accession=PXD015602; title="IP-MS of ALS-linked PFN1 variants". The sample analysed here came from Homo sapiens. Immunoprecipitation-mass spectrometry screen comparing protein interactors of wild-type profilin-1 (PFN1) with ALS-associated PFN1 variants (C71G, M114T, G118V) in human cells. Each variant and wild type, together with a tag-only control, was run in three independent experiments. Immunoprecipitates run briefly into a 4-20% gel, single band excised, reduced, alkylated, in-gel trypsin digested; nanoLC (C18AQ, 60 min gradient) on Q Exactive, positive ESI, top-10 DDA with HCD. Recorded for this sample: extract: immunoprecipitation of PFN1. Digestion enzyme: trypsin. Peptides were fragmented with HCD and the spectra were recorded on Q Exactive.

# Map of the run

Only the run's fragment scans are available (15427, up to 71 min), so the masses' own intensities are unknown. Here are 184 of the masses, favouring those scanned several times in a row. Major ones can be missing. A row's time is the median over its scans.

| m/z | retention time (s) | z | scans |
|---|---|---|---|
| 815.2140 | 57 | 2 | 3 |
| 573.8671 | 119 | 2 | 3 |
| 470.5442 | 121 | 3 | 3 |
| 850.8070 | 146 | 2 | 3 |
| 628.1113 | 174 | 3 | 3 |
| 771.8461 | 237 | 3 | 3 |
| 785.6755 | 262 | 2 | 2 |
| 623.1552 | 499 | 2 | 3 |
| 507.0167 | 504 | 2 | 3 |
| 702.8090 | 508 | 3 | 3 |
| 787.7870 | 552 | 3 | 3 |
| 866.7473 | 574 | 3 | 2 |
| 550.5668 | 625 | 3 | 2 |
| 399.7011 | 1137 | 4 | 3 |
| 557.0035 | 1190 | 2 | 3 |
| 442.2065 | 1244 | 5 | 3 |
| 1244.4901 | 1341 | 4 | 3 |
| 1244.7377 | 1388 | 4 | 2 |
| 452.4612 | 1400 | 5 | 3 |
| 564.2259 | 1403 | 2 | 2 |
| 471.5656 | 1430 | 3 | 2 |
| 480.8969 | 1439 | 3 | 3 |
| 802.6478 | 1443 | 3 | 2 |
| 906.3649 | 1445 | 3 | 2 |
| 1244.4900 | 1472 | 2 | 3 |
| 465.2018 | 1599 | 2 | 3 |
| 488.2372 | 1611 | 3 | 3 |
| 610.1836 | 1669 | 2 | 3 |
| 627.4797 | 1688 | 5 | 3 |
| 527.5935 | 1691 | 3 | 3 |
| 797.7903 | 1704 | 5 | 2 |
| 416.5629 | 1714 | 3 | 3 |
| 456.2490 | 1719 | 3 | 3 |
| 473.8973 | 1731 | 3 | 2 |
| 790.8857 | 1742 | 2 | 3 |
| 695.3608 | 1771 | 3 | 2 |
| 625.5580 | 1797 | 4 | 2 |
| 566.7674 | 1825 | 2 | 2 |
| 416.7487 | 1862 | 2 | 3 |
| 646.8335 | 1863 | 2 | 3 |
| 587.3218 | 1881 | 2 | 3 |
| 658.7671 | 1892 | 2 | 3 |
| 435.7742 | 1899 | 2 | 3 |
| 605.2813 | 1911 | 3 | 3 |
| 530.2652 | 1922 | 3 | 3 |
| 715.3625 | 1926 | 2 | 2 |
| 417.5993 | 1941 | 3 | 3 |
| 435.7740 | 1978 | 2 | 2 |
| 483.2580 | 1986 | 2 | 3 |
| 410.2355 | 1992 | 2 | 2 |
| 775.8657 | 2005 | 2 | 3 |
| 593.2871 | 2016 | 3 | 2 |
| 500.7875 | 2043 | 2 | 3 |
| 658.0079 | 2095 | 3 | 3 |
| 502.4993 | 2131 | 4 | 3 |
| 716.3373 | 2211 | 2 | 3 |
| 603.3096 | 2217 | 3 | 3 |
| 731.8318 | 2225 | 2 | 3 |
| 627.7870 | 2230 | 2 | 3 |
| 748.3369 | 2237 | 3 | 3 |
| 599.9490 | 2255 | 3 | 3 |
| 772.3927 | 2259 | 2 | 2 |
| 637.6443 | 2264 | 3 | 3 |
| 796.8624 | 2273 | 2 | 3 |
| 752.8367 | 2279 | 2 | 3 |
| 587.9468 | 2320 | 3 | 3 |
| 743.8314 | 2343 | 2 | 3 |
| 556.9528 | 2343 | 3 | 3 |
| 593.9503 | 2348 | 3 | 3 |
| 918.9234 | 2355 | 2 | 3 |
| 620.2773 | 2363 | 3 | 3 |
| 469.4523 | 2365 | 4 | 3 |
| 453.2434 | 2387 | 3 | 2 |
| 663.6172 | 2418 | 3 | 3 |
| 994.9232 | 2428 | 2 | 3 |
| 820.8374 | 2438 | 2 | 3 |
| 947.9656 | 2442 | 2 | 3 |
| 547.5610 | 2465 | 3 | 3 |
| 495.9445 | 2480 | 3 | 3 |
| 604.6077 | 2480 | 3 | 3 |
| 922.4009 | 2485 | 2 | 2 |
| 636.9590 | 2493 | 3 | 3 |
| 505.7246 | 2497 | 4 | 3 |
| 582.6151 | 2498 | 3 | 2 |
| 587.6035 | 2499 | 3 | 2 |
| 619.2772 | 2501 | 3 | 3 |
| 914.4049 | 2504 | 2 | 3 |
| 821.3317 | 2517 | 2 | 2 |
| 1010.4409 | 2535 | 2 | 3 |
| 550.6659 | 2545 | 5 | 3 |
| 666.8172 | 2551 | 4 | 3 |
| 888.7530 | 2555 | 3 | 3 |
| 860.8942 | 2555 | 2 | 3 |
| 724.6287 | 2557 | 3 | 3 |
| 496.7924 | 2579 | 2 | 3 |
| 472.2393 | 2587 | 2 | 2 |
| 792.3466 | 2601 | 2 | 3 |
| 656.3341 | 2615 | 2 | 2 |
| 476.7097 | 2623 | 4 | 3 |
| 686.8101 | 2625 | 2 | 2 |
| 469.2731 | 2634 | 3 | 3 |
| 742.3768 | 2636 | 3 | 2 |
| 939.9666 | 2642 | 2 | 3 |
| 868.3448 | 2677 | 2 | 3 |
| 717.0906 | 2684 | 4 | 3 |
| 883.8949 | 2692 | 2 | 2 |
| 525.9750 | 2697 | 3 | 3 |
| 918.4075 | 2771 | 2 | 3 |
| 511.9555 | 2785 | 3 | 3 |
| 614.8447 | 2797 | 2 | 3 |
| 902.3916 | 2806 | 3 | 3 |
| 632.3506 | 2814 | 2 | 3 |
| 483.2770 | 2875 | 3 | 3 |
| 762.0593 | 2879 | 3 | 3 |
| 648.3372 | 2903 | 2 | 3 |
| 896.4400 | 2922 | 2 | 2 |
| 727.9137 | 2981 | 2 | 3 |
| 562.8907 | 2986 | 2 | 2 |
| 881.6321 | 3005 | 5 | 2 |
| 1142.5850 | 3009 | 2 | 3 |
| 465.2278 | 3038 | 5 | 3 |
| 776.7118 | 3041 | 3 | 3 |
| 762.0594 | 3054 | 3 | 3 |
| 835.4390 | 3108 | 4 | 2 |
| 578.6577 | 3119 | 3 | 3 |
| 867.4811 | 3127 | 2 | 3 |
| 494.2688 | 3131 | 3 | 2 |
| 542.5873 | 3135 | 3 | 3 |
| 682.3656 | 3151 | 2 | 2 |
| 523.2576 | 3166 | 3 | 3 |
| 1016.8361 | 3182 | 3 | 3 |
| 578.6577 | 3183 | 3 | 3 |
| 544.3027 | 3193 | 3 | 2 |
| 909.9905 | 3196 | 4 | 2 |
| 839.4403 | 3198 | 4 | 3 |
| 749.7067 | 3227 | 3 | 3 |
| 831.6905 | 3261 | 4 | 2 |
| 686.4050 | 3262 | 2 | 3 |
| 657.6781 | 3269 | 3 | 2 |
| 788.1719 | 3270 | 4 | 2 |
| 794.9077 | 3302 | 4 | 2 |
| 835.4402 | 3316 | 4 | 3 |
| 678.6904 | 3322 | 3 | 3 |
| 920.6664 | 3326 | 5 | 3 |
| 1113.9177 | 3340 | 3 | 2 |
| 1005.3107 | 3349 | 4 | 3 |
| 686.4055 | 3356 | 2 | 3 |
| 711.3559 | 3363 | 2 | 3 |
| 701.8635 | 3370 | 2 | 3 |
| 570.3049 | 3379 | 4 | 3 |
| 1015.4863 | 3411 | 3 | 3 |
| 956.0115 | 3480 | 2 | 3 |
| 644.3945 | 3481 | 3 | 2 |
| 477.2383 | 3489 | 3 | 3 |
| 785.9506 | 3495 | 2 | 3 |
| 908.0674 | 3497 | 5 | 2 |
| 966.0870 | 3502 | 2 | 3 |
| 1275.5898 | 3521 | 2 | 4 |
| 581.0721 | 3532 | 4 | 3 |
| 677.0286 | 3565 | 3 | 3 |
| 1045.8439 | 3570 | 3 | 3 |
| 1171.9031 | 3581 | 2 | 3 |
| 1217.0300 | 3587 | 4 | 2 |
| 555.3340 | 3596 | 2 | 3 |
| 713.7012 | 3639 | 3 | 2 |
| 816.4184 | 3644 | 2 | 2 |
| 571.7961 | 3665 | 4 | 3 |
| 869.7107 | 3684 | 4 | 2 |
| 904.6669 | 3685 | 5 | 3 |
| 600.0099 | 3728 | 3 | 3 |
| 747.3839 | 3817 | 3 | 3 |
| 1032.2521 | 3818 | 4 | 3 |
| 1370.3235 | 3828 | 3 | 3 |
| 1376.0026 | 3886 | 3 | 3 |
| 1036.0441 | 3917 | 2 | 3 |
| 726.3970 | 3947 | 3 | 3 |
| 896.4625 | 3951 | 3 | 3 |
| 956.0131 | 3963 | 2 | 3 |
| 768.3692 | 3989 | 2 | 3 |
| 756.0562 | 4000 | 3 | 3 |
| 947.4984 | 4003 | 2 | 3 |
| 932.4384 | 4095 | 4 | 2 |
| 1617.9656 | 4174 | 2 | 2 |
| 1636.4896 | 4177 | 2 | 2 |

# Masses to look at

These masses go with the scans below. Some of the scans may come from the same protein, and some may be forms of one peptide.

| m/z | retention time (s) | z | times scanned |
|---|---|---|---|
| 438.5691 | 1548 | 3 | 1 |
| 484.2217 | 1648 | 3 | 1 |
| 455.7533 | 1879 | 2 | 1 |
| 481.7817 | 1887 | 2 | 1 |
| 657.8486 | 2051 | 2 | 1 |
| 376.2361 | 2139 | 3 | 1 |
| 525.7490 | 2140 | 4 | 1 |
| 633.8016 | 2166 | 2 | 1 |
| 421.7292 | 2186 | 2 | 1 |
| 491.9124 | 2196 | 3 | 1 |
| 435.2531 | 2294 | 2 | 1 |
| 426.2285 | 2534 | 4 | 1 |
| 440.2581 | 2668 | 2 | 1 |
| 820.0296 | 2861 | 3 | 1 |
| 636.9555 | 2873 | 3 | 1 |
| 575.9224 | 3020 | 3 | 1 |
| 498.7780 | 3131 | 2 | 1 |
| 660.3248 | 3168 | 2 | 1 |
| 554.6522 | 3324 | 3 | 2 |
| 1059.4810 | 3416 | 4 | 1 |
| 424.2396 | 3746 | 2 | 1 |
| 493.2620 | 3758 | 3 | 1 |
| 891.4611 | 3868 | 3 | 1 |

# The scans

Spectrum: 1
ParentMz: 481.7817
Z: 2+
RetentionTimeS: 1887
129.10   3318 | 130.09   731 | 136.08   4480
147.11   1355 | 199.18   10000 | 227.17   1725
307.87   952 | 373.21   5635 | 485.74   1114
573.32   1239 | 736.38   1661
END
Annotated peaks: y1 147.11 | y3 373.21 | y5 573.32 | y6 736.38 | b2 227.17 | y1-H2O 129.10 | y1-NH3 130.09 | a2 199.18 | Imm-Y 136.08
Candidate: LIYVTPEK (confident, 98%)
From: ATP-dependent DNA helicase Q1 (RECQL, P46063) (or a close relative)

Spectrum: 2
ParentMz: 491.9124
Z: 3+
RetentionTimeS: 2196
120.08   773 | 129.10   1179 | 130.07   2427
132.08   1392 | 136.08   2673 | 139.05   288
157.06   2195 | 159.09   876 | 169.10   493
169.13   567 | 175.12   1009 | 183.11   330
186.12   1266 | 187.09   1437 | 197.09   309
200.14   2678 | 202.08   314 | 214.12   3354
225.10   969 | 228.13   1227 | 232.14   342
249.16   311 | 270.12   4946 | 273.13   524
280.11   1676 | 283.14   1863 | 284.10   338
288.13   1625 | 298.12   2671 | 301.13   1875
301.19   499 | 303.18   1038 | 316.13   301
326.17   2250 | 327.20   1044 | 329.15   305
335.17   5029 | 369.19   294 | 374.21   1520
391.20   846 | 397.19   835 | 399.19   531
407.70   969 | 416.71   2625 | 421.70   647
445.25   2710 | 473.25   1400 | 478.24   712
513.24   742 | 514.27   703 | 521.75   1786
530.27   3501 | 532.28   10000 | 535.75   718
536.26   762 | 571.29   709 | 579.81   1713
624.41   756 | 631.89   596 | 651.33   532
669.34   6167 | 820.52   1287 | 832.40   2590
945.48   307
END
Annotated peaks: y1 175.12 | y2 232.14 | y3 303.18 | y4 374.21 | y5 445.25 | y6 532.28 | y7 669.34 | y7++ 335.17 | y8 832.40 | y8++ 416.71 | y9 945.48 | y9++ 473.25 | y10++ 530.27 | y11++ 579.81 | b2 316.13 | y6-H2O 514.27 | y7-H2O 651.33 | y7-H2O++ 326.17 | y8-H2O++ 407.70 | y10-NH3++ 521.75 | y11-NH3++ 571.29 | b2-H2O 298.12 | b3-H2O 397.19 | a2 288.13 | VN-CO internal 186.12 | NL-CO internal 200.14 | VN internal 214.12 | HS internal 225.10 | NL internal 228.13 | YH-CO internal 273.13 | YH internal 301.13 | VNL internal 327.20 | NLY internal 391.20 | Imm-Y 136.08 | Imm-W 159.09
Candidate: EWVNLYHSAAAGR (confident, 99%)
From: CCR4-NOT transcription complex subunit 1 (CNOT1, A5YKK6)

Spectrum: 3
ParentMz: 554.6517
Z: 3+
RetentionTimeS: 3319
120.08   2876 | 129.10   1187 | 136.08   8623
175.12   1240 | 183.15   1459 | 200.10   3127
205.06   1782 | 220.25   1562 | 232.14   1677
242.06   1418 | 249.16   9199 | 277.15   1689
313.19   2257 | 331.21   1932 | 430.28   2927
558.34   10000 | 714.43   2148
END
Annotated peaks: y1 175.12 | y2 232.14 | y3 331.21 | y4 430.28 | y5 558.34 | y7 714.43 | b2 277.15 | a2 249.16 | AQ internal 200.10 | M(ox)G internal 205.06 | LAQ internal 313.19 | Imm-Y 136.08
Candidate: YLAQIIVM(ox)GVQVVGR (confident, 99%)
From: Mitochondrial import inner membrane translocase subunit TIM16 (PAM16, Q9Y3D7) (or a close relative)

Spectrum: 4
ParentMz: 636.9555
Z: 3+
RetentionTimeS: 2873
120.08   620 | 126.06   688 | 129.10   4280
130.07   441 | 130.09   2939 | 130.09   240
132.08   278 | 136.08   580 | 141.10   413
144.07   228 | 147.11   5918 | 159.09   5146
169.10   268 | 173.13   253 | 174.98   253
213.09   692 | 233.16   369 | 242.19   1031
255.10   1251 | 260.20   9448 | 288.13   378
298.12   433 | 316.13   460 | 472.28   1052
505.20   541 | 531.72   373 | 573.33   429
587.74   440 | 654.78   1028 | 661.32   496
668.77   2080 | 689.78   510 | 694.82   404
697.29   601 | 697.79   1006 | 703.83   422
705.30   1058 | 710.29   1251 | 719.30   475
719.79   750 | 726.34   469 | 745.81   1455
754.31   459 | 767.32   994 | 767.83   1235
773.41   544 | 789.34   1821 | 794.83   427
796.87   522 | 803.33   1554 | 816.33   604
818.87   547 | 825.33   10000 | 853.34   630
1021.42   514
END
Annotated peaks: y1 147.11 | y2 260.20 | y4 472.28 | y11++ 661.32 | y1-H2O 129.10 | y1-NH3 130.09 | y2-H2O 242.19 | b2-NH3 213.09
Candidate: TQC(cam)PTC(cam)C(cam)VTVTEPDLK (probable, 90%)
From: E3 ubiquitin-protein ligase RAD18 (RAD18, Q9NS91)

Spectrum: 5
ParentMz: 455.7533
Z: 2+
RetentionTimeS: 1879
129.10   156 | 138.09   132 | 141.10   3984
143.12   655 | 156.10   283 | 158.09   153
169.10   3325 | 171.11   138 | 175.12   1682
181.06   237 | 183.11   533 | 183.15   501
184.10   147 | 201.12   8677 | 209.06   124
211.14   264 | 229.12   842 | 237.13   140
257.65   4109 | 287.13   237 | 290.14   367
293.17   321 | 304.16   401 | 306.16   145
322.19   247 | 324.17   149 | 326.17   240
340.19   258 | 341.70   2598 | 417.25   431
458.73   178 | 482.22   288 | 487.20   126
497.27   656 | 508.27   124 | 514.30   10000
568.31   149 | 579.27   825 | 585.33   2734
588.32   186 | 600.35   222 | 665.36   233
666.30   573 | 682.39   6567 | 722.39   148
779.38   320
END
Annotated peaks: y1 175.12 | y2 304.16 | y3 417.25 | y4 514.30 | y4++ 257.65 | y5 585.33 | y5++ 293.17 | y6 682.39 | y6++ 341.70 | b2 229.12 | b3 326.17 | y1-NH3 158.09 | y2-NH3 287.13 | y4-NH3 497.27 | y5-NH3 568.31 | y6-NH3 665.36 | a2 201.12 | PA-CO internal 141.10 | PA internal 169.10 | LP-CO internal 183.15 | LP internal 211.14 | PIE internal 340.19 | PAPIE internal 508.27
Candidate: DLPAPIER (confident, 99%)

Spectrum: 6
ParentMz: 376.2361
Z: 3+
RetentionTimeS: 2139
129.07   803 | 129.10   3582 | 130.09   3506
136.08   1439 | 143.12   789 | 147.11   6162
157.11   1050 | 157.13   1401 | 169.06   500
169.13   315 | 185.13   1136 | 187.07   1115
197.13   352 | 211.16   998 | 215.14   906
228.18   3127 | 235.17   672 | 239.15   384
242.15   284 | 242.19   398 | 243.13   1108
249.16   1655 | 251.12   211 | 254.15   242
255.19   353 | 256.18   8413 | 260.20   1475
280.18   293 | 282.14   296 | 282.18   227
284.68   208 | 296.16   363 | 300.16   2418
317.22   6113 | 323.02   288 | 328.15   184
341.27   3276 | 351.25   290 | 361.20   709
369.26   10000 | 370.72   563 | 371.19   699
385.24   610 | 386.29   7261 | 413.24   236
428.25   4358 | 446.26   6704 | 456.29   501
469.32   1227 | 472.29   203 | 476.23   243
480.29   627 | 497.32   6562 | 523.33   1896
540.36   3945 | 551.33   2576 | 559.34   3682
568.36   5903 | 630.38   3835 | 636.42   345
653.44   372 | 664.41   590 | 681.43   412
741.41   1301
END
Annotated peaks: y1 147.11 | y2 260.20 | y3 317.22 | y4 446.26 | y5 559.34 | y5++ 280.18 | y6 630.38 | b2 256.18 | b3 369.26 | b4 497.32 | b4++ 249.16 | b5 568.36 | b5++ 284.68 | b6 681.43 | y1-H2O 129.10 | y1-NH3 130.09 | y2-H2O 242.19 | y4-H2O 428.25 | y7-NH3 741.41 | y7-H2O++ 370.72 | b2-NH3 239.15 | b3-H2O 351.25 | b4-NH3 480.29 | b5-NH3 551.33 | b6-NH3 664.41 | a2 228.18 | a3 341.27 | a4 469.32 | a5 540.36 | a6 653.44 | AL-CO internal 157.13 | EG-H2O internal 169.06 | AL internal 185.13 | EG internal 187.07 | LE-CO internal 215.14 | LQ internal 242.15 | LE internal 243.13 | LEG-H2O internal 282.14 | LEG internal 300.16 | ALEG internal 371.19 | LEGL internal 413.24
Candidate: RVLQALEGLK (confident, 99%)
From: Small ribosomal subunit protein eS19 (RPS19, P39019)

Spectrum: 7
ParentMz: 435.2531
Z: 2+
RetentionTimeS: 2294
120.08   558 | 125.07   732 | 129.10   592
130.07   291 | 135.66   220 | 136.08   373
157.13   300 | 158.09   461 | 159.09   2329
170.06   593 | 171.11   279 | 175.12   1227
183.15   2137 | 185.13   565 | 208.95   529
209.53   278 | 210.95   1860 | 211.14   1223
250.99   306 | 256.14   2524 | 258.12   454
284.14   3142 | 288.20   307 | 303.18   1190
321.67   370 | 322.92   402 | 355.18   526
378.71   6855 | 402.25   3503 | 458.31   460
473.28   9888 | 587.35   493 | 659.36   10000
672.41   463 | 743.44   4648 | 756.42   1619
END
Annotated peaks: y1 175.12 | y2 288.20 | y3 402.25 | y4 473.28 | y5 659.36 | y6 756.42 | y6++ 378.71 | b2 211.14 | y1-NH3 158.09 | y5-NH3++ 321.67 | a2 183.15 | PW-CO internal 256.14 | WA internal 258.12 | PW internal 284.14 | PWA internal 355.18 | Imm-W 159.09
Candidate: IPWANLR (likely, 70%); alternatively LPWAVAGR (unlikely, 20%)

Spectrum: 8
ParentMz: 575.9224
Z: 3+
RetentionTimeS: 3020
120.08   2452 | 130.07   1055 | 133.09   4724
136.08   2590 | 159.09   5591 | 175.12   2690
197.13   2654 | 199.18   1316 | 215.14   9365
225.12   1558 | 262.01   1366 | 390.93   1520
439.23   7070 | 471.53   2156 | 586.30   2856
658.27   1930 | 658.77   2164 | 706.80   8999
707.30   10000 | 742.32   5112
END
Annotated peaks: y1 175.12 | y3 439.23 | y4 586.30 | y9++ 658.27 | y10++ 706.80 | y10+++ 471.53 | y11++ 742.32 | b2-H2O 225.12 | a2 215.14 | Imm-F 120.08 | Imm-Y 136.08 | Imm-W 159.09 | y9++ isotope 658.77 | y10++ isotope 707.30
Candidate: ELAPYDENWFYTR plus a sodium ion in place of a proton (+21.982 Da), site not determined (probable, 90%)
From: Small ribosomal subunit protein eS19 (RPS19, P39019)

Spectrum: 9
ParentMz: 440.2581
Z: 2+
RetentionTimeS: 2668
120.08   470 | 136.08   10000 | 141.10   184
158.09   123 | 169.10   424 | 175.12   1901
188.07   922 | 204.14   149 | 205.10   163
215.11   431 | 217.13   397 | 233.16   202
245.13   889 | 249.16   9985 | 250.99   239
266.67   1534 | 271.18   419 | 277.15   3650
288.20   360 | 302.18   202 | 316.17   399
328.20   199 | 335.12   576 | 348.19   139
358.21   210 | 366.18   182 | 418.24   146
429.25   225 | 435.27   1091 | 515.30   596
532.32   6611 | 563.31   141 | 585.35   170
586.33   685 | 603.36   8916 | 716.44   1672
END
Annotated peaks: y1 175.12 | y2 288.20 | y3 435.27 | y4 532.32 | y4++ 266.67 | y5 603.36 | y5++ 302.18 | y6 716.44 | b2 277.15 | b3 348.19 | y1-NH3 158.09 | y2-NH3 271.18 | y3-NH3 418.24 | y4-NH3 515.30 | y5-NH3 586.33 | a2 249.16 | AP-CO internal 141.10 | AP internal 169.10 | PF-CO internal 217.13 | PF internal 245.13 | APF internal 316.17 | PFL internal 358.21 | LAPF internal 429.25 | Imm-F 120.08 | Imm-Y 136.08
Candidate: YLAPFLR (confident, 99%)
From: CCR4-NOT transcription complex subunit 1 (CNOT1, A5YKK6)

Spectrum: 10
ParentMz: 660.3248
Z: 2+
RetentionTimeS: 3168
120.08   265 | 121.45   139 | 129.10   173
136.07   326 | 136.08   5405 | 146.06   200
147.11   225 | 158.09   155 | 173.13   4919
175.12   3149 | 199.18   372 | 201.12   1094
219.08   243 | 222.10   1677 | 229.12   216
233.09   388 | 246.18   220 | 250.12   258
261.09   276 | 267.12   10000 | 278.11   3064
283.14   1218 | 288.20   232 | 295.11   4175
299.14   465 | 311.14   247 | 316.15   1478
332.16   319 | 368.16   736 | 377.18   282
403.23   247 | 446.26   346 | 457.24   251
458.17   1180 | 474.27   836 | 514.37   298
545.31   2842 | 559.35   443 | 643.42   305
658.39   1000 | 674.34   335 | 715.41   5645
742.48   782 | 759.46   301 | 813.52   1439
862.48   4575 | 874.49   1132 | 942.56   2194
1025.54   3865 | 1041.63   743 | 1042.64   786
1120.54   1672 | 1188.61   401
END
Annotated peaks: y1 175.12 | y3 403.23 | y4 474.27 | y5 545.31 | y6 658.39 | y7 715.41 | y8 862.48 | y9 1025.54 | y10 1188.61 | b2 295.11 | b3 458.17 | y1-NH3 158.09 | y4-NH3 457.24 | a2 267.12 | LD internal 229.12 | YF-CO internal 283.14 | YF internal 311.14 | YFG internal 368.16 | Imm-F 120.08 | Imm-Y 136.08
Candidate: MYYFGIAALDR (confident, 99%)
From: CCR4-NOT transcription complex subunit 1 (CNOT1, A5YKK6)
Another precursor seems to contribute: SLDMDSIIAEVK/2 at m/z 660.84, with y1 147.11 | b2 201.12 | y2 246.18 | b3 316.15 | y4 446.26 | y5 559.35 | y7 759.46 | y8 874.49

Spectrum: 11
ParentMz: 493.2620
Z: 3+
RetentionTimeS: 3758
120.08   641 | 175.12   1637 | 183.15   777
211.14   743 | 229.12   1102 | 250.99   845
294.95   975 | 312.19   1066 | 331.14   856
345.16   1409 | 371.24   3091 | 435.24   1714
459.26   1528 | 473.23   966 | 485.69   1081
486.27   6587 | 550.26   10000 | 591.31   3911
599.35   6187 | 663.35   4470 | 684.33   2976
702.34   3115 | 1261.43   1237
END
Annotated peaks: y1 175.12 | y3 435.24 | y4 550.26 | y5 663.35 | b3 312.19 | b4 459.26 | b6 702.34 | y3-CH4SO 371.24 | y4-CH4SO 486.27 | y5-CH4SO 599.35 | b6-H2O 684.33 | PL-CO internal 183.15 | PL internal 211.14 | ID internal 229.12 | Imm-F 120.08
Candidate: TPLFDQIIDM(ox)LR (confident, 99%)
From: Delta-1-pyrroline-5-carboxylate synthase (ALDH18A1, P54886)

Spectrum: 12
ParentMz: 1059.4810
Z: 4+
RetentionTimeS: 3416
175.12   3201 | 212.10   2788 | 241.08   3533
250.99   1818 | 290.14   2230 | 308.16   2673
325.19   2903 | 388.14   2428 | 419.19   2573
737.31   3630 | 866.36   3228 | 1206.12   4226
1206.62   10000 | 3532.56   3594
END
Annotated peaks: y1 175.12 | y2 290.14 | y3 419.19 | y6 737.31 | y7 866.36 | b2 212.10 | b3 325.19 | b21++ 1206.12 | b3-NH3 308.16 | b21++ isotope 1206.62
Candidate: NPLPNIDHELQELLIDRGEDVPSEEEEEEENGFEDR (possible, 60%)
From: RNA-binding protein NOB1 (NOB1, Q9ULX3), if the peptide is right

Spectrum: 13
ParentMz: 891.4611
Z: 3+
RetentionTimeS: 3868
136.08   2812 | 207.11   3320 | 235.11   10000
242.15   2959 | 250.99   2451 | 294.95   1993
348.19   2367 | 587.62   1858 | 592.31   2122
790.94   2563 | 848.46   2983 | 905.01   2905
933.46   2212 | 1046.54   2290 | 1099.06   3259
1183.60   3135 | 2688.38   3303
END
Annotated peaks: y10 1183.60 | y10++ 592.31 | y13++ 790.94 | b2 235.11 | a2 207.11 | IQ internal 242.15 | Imm-Y 136.08
Candidate: YAGFM(ox)VPYFLRKFFSQNATIQK (possible, 60%)
From: Taste receptor type 2 member 1 (TAS2R1, Q9NYW7), if the peptide is right

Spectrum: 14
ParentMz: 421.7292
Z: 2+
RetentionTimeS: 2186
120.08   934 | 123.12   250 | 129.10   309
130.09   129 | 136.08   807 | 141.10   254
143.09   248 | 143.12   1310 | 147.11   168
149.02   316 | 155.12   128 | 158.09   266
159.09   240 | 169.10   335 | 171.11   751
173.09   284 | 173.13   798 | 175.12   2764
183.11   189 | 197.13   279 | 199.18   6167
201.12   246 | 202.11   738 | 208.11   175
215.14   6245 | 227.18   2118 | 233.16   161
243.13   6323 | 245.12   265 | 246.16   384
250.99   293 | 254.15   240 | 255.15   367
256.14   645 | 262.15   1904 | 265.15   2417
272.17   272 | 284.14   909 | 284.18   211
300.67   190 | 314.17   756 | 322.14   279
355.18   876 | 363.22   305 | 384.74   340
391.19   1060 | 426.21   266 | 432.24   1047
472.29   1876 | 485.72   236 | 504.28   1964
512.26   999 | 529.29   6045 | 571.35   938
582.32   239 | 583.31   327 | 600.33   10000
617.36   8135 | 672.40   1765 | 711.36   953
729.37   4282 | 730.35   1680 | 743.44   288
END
Annotated peaks: y1 175.12 | y2 246.16 | y3 432.24 | y4 529.29 | y4++ 265.15 | y5 600.33 | y5++ 300.67 | y6 729.37 | b2 243.13 | b3 314.17 | y1-NH3 158.09 | y4-NH3 512.26 | y6-H2O 711.36 | a2 215.14 | AP-CO internal 141.10 | AP internal 169.10 | PW-CO internal 256.14 | PW internal 284.14 | APW internal 355.18 | APWA internal 426.21 | Imm-W 159.09
Candidate: IEAPWAR (confident, 99%)
From: Large ribosomal subunit protein bL17m (MRPL17, Q9NRX2)

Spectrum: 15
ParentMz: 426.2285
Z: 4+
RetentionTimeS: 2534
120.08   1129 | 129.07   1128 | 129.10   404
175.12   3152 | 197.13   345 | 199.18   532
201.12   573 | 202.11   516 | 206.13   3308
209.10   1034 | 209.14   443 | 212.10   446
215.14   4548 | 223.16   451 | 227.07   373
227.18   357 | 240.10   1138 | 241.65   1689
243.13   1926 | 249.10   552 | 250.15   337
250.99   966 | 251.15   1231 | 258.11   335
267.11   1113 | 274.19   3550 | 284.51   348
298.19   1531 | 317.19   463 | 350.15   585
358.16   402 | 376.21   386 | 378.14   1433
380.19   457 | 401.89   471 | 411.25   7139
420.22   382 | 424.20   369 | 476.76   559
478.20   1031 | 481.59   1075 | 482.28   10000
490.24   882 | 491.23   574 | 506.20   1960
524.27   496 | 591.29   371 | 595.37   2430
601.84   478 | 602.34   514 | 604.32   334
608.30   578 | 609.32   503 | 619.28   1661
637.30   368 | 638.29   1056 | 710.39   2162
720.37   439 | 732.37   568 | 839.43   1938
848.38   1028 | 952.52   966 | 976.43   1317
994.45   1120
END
Annotated peaks: y1 175.12 | y2 274.19 | y3 411.25 | y3++ 206.13 | y4 482.28 | y4++ 241.65 | y5 595.37 | y5++ 298.19 | y6 710.39 | y7 839.43 | y7++ 420.22 | y8 952.52 | y8++ 476.76 | y10++ 601.84 | b2 243.13 | b5 637.30 | b5-H2O 619.28 | b6-H2O 732.37 | a2 215.14 | LL-CO internal 199.18 | AH internal 209.10 | HL-CO internal 223.16 | LL internal 227.18 | EQ-H2O internal 240.10 | EH-H2O internal 249.10 | HL internal 251.15 | EQ internal 258.11 | EH internal 267.11 | LED internal 358.16 | EHL internal 380.19 | y10++ isotope 602.34
Candidate: LEQEHLLEDIAHVR (confident, 99%)
From: Neurofilament heavy polypeptide (NEFH, P12036)

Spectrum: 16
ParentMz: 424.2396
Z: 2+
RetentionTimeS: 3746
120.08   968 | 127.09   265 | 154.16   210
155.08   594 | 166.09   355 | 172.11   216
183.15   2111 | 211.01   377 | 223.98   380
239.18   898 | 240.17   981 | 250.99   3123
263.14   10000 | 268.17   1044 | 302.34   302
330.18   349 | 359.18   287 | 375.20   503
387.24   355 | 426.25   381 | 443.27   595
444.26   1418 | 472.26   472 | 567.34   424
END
Annotated peaks: y1 166.09 | y2 263.14 | b4 375.20 | b5 472.26 | b6-H2O 567.34 | a5 444.26 | GP-CO internal 127.09 | GP internal 155.08 | GPI internal 268.17 | Imm-F 120.08
Candidate: IGFGPIPF (confident, 98%)
From: Neurofilament heavy polypeptide (NEFH, P12036)

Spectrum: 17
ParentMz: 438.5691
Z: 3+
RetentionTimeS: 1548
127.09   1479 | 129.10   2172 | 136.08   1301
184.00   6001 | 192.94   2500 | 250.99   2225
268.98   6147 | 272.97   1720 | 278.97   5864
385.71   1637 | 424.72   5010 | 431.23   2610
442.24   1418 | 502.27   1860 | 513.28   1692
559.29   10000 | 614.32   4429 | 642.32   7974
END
Annotated peaks: y3 431.23 | y4 502.27 | y5 559.29 | b4 442.24 | b5 513.28 | b6 642.32 | a6 614.32
Candidate: GRLDAELGAQQR (confident, 99%)
From: Synemin (SYNM, O15061)

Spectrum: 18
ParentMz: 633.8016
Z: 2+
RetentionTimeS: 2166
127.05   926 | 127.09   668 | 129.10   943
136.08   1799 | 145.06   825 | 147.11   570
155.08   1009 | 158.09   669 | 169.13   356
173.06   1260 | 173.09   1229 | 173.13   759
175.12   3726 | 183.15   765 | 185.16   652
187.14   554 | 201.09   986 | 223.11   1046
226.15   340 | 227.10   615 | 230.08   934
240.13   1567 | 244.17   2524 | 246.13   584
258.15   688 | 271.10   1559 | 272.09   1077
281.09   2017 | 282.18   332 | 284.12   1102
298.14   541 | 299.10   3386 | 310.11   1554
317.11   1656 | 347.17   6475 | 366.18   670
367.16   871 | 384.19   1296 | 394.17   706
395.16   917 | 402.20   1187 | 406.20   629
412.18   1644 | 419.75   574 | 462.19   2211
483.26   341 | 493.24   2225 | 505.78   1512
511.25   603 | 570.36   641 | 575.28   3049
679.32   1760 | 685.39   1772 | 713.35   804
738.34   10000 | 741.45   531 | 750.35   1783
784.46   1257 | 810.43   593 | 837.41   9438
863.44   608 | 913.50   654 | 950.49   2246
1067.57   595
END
Annotated peaks: y1 175.12 | y3 347.17 | y4 462.19 | y5 575.28 | y6 738.34 | y7 837.41 | y8 950.49 | b2 173.06 | b3 230.08 | b4 317.11 | y1-NH3 158.09 | b4-H2O 299.10 | b5-H2O 412.18 | b6-H2O 511.25 | a2 145.06 | GSI-H2O internal 240.13 | GSI internal 258.15 | Imm-Y 136.08
Candidate: GDGSIVYLDGDR (confident, 99%)
From: Deubiquitinating protein VCPIP1 (VCPIP1, Q96JH7)
Another precursor seems to contribute: AEGPEVDVNLPK/2 at m/z 634.33, with y1 147.11 | b2 201.09 | y2 244.17 | y5 570.36 | y6 685.39 | y7 784.46 | y8 913.50 | y10 1067.57

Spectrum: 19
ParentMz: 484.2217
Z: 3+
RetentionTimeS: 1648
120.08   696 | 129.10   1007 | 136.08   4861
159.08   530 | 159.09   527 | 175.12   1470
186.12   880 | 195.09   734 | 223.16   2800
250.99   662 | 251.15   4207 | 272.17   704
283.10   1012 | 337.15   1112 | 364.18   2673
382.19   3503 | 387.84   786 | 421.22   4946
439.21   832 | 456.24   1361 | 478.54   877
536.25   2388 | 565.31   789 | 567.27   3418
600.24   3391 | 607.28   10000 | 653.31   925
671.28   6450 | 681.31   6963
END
Annotated peaks: y1 175.12 | y4 600.24 | y5 671.28 | b2 251.15 | b3 382.19 | b4 439.21 | b5 567.27 | b6 681.31 | y3-CH4SO 421.22 | y4-CH4SO 536.25 | y5-CH4SO 607.28 | b3-H2O 364.18 | a2 223.16 | parent-NH3+++ 478.54 | Imm-Y 136.08
Candidate: HIMGQNVADYM(ox)R (confident, 99%)
From: Large ribosomal subunit protein uL18 (RPL5, P46777)

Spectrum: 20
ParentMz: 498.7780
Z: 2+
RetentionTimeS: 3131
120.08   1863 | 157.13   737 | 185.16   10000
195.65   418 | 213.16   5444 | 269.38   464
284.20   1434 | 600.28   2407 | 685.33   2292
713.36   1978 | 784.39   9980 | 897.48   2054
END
Annotated peaks: y5 713.36 | y6 784.39 | y7 897.48 | b2 213.16 | b3 284.20 | a2 185.16
Candidate: VLAEWKTK plus a sodium ion in place of a proton (+21.982 Da), site not determined (possible, 40%)
From: Myosin-3 (MYH3, P11055), if the peptide is right

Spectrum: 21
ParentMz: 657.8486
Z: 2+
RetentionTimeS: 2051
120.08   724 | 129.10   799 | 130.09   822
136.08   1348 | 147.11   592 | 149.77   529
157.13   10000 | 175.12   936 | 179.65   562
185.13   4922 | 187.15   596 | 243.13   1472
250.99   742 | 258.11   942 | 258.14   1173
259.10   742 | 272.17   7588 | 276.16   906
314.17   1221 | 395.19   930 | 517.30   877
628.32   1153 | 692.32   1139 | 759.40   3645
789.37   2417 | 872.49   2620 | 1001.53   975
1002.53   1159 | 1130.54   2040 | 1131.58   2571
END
Annotated peaks: y1 147.11 | y2 276.16 | y4 517.30 | y6 759.40 | y7 872.49 | y8 1001.53 | b2 185.13 | b3 314.17 | y1-H2O 129.10 | y1-NH3 130.09 | y2-H2O 258.14 | a2 157.13 | LE internal 243.13 | y8 isotope 1002.53
Candidate: ALEELNQQLEK (confident, 99%)
From: Coiled-coil domain-containing protein 34 (CCDC34, Q96HJ3)

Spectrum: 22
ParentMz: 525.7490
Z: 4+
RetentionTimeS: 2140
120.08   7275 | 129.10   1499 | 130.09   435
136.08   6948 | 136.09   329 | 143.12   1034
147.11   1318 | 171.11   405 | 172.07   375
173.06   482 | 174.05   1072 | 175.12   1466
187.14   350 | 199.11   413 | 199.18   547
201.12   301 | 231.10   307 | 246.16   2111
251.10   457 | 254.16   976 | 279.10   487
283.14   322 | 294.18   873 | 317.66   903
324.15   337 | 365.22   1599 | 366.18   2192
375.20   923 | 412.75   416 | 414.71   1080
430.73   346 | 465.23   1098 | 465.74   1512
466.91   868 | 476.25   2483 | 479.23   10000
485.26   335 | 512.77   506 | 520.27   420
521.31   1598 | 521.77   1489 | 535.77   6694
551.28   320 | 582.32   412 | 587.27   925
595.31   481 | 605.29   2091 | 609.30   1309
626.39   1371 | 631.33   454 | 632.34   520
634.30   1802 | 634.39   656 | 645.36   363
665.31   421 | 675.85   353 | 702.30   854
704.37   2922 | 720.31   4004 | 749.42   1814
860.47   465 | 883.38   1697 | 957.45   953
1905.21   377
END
Annotated peaks: y1 175.12 | y2 246.16 | y3 375.20 | y4 476.25 | y5 605.29 | y6 720.31 | y7 883.38 | b2 254.16 | b6 634.30 | b6++ 317.66 | b7++ 366.18 | b8++ 414.71 | b9 957.45 | b9++ 479.23 | b10++ 535.77 | b11++ 609.30 | y5-H2O 587.27 | y6-H2O 702.30 | ET internal 231.10 | YD-CO internal 251.10 | YD internal 279.10 | PPE internal 324.15 | Imm-F 120.08 | Imm-Y 136.08
Candidate: RPEHGGPPELFYDETEAR (confident, 99%)
From: 18S rRNA (guanine-N(7))-methyltransferase (BUD23, O43709)

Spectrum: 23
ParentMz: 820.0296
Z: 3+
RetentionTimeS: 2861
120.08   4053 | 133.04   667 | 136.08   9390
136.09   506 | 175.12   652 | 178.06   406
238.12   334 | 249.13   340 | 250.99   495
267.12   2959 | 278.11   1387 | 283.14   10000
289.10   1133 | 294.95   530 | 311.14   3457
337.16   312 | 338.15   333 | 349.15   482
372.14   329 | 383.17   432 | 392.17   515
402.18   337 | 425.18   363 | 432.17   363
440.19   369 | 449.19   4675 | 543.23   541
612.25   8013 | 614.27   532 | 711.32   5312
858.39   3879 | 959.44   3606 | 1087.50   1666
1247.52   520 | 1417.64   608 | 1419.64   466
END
Annotated peaks: y1 175.12 | y3 392.17 | y4 449.19 | b4 612.25 | b5 711.32 | y4-NH3 432.17 | YGG internal 278.11 | YF-CO internal 283.14 | YF internal 311.14 | Imm-F 120.08 | Imm-C(cam) 133.04 | Imm-Y 136.08
Candidate: WYFDVERNSC(cam)NNFIYGGC(cam)R with an M+1 precursor (possible, 55%)
From: Kunitz-type protease inhibitor 2 (SPINT2, O43291), if the peptide is right

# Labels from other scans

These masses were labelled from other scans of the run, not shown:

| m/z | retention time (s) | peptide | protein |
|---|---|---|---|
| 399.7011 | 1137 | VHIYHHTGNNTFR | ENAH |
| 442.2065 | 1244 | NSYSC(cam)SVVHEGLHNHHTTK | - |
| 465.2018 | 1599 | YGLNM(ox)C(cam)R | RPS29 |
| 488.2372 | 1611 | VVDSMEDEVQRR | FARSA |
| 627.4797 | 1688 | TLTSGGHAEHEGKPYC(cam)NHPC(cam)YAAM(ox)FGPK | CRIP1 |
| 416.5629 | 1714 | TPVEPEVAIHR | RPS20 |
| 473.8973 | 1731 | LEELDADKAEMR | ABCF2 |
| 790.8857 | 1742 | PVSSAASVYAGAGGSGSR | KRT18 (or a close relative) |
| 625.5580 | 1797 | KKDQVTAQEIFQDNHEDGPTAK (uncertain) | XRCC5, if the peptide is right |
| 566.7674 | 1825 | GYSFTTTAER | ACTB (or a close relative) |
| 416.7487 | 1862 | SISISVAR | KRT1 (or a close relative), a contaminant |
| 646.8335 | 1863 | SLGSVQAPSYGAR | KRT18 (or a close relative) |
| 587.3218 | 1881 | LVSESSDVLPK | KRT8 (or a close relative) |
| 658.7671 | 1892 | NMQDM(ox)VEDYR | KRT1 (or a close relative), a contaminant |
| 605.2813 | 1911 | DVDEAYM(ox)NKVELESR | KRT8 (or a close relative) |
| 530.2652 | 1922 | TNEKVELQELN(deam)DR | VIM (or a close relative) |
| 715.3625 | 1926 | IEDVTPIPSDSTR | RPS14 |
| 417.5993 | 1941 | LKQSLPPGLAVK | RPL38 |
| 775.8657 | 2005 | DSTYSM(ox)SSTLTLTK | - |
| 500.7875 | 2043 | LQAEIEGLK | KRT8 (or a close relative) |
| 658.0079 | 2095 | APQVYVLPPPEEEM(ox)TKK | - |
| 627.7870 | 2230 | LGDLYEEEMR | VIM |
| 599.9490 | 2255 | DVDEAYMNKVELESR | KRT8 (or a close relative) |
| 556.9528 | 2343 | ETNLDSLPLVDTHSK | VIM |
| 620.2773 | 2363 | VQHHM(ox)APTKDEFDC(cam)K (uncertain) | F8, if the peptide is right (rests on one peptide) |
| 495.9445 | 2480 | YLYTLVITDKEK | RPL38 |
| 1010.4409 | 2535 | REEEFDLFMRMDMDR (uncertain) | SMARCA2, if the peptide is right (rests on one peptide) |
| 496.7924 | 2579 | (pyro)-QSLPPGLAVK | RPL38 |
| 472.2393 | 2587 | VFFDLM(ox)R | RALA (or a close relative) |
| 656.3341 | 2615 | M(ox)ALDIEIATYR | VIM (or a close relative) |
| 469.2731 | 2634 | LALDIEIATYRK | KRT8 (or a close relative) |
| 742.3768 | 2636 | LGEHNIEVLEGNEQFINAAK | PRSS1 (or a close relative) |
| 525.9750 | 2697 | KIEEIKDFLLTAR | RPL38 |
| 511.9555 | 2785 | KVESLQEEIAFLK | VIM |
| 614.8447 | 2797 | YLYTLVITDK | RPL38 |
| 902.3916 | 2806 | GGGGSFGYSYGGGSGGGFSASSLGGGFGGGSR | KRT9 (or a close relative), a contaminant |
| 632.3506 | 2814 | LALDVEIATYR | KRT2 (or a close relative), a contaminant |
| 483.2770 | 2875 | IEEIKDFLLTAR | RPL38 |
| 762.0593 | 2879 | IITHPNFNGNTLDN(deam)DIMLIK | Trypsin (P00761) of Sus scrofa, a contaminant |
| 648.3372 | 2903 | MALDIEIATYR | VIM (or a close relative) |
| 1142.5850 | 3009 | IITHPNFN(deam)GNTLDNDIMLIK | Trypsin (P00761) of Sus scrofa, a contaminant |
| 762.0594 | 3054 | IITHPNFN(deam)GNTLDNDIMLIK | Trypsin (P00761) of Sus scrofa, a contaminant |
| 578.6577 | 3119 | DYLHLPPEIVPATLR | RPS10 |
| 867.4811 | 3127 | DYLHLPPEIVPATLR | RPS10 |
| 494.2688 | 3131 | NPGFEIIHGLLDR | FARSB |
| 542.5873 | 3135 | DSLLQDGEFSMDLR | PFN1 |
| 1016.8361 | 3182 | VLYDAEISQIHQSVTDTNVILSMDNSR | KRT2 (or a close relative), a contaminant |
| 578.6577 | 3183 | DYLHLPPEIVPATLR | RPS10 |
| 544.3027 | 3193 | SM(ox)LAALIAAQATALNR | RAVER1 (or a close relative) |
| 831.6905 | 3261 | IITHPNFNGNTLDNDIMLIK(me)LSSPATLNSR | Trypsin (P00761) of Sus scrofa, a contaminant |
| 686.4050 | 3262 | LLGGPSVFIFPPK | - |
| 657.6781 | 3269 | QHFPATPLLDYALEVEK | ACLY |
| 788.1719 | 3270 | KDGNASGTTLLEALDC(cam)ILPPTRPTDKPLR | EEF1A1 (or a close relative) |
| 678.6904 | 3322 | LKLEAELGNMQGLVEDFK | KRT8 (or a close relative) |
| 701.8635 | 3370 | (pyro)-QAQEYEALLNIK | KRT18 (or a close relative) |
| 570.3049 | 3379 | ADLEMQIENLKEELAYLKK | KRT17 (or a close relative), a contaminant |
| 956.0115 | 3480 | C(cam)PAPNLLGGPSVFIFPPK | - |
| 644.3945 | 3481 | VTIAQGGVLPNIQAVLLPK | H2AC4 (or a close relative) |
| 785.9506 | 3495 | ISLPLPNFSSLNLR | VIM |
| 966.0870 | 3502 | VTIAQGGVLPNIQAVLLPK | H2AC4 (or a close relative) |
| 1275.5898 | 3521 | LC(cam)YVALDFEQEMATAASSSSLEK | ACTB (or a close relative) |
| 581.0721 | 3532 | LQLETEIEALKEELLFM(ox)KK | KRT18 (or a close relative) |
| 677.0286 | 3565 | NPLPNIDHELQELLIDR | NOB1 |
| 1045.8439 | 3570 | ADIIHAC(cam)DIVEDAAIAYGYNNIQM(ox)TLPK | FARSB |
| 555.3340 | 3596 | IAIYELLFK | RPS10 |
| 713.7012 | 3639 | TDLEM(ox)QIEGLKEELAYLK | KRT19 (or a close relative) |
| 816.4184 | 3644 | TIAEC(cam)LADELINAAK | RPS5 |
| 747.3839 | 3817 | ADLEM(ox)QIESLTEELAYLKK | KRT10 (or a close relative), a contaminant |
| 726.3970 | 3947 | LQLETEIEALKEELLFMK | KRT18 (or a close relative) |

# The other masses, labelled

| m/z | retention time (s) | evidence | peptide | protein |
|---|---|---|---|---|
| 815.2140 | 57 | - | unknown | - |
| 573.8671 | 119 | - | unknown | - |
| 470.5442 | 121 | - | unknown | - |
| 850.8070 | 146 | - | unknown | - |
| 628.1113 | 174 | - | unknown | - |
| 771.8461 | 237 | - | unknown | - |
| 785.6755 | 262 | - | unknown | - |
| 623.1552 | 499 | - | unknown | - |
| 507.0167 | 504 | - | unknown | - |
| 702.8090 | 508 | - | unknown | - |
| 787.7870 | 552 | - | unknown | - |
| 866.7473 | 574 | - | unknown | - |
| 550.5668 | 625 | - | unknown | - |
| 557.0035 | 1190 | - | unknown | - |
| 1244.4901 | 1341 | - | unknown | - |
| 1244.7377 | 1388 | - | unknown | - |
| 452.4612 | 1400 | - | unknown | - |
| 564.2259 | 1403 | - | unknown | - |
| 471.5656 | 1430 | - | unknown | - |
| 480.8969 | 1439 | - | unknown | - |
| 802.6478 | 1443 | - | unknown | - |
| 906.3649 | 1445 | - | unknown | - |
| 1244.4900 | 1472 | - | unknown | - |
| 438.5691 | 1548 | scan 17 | GRLDAELGAQQR | SYNM |
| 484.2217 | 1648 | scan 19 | HIMGQNVADYM(ox)R | RPL5 |
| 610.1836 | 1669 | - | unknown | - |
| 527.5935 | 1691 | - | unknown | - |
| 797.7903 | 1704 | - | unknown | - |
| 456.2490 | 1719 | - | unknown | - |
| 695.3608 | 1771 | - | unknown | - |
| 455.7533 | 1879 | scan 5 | DLPAPIER | - |
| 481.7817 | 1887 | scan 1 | LIYVTPEK | RECQL (or a close relative) |
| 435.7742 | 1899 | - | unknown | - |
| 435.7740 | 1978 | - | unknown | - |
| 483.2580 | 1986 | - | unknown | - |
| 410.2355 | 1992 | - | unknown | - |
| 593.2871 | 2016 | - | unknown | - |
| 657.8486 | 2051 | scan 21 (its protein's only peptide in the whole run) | ALEELNQQLEK | CCDC34 (rests on one peptide) |
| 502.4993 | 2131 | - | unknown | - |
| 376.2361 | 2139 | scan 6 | RVLQALEGLK | RPS19 |
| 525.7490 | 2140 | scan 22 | RPEHGGPPELFYDETEAR | BUD23 |
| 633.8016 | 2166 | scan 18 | GDGSIVYLDGDR | VCPIP1 |
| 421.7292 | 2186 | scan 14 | IEAPWAR | MRPL17 |
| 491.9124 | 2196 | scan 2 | EWVNLYHSAAAGR | CNOT1 |
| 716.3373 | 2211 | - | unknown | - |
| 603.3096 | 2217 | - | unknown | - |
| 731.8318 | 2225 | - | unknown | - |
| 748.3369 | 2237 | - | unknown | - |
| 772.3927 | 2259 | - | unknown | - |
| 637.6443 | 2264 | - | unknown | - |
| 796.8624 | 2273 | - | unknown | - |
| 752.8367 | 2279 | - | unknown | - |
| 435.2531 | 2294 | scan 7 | IPWANLR (uncertain) | - |
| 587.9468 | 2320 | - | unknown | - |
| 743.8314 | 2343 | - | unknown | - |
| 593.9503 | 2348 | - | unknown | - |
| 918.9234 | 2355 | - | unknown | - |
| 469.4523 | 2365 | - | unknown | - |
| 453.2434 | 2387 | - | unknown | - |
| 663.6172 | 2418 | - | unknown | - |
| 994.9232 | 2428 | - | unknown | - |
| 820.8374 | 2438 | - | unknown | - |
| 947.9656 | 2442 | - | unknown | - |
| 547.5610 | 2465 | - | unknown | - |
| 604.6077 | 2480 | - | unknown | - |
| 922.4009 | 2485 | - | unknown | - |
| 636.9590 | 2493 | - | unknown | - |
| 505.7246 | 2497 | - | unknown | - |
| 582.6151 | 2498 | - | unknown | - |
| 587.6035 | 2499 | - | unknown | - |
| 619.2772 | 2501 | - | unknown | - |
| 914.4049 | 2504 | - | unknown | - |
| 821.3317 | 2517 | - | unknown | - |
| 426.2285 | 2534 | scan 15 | LEQEHLLEDIAHVR | NEFH |
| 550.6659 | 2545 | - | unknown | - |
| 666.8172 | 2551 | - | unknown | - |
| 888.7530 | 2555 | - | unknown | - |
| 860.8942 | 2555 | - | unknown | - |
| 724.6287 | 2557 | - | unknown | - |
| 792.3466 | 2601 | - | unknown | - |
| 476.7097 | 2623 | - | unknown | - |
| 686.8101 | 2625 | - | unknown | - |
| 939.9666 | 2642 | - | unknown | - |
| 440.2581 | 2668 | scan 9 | YLAPFLR | CNOT1 |
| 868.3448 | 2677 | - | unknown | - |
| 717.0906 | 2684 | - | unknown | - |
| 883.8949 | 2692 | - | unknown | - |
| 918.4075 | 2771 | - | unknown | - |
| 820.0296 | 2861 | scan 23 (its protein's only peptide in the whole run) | WYFDVERNSC(cam)NNFIYGGC(cam)R with an M+1 precursor (uncertain) | SPINT2, if the peptide is right (rests on one peptide) |
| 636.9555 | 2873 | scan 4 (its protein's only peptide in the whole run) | TQC(cam)PTC(cam)C(cam)VTVTEPDLK | RAD18 (rests on one peptide) |
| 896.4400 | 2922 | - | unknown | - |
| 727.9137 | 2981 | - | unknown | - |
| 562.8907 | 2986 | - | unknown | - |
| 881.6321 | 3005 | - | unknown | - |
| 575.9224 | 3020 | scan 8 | ELAPYDENWFYTR + a sodium ion in place of a proton (+21.982 Da) (site open) | RPS19 |
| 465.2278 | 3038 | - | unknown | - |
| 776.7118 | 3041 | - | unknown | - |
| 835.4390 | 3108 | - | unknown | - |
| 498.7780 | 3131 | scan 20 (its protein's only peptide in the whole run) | VLAEWKTK + a sodium ion in place of a proton (+21.982 Da) (site open) (only a guess) | MYH3, if the peptide is right (rests on one peptide) |
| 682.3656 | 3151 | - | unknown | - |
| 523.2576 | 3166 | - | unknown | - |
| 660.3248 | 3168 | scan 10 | MYYFGIAALDR | CNOT1 |
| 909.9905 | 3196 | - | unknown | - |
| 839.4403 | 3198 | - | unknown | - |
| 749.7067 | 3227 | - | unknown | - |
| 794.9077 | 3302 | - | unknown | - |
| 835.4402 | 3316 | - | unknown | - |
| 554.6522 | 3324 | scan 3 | YLAQIIVM(ox)GVQVVGR | PAM16 (or a close relative) |
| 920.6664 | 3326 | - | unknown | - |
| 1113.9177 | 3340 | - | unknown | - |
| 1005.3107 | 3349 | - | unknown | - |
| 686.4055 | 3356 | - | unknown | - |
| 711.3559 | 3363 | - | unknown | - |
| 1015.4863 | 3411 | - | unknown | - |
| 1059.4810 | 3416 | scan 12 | NPLPNIDHELQELLIDRGEDVPSEEEEEEENGFEDR (uncertain) | NOB1, if the peptide is right |
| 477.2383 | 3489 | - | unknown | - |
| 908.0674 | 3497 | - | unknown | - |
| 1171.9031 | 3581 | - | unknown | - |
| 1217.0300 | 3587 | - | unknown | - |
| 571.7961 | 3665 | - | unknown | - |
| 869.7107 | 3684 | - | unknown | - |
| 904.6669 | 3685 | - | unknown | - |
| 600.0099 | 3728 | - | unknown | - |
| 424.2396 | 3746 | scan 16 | IGFGPIPF | NEFH |
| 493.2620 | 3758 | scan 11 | TPLFDQIIDM(ox)LR | ALDH18A1 |
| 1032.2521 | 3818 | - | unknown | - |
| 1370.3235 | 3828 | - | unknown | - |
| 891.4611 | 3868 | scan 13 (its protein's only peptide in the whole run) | YAGFM(ox)VPYFLRKFFSQNATIQK (uncertain) | TAS2R1, if the peptide is right (rests on one peptide) |
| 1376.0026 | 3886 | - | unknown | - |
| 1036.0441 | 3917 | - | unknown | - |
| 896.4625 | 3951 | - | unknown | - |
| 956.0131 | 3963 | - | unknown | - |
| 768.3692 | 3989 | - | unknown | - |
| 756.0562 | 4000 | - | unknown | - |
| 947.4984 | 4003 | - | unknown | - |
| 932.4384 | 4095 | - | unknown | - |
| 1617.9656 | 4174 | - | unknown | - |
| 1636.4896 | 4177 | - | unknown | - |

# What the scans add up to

- Scans 2, 9 and 10: 3 peptides of CCR4-NOT transcription complex subunit 1 (CNOT1, A5YKK6). These scans cover residues 950-960, 1858-1870 and 2074-2080 of its 2376 residues.
- Scans 6 and 8: 2 peptides of Small ribosomal subunit protein eS19 (RPS19, P39019). These scans cover residues 44-56 and 102-111 of its 145 residues.
- Scans 15 and 16: 2 peptides of Neurofilament heavy polypeptide (NEFH, P12036). These scans cover residues 169-182 and 413-420 of its 1020 residues.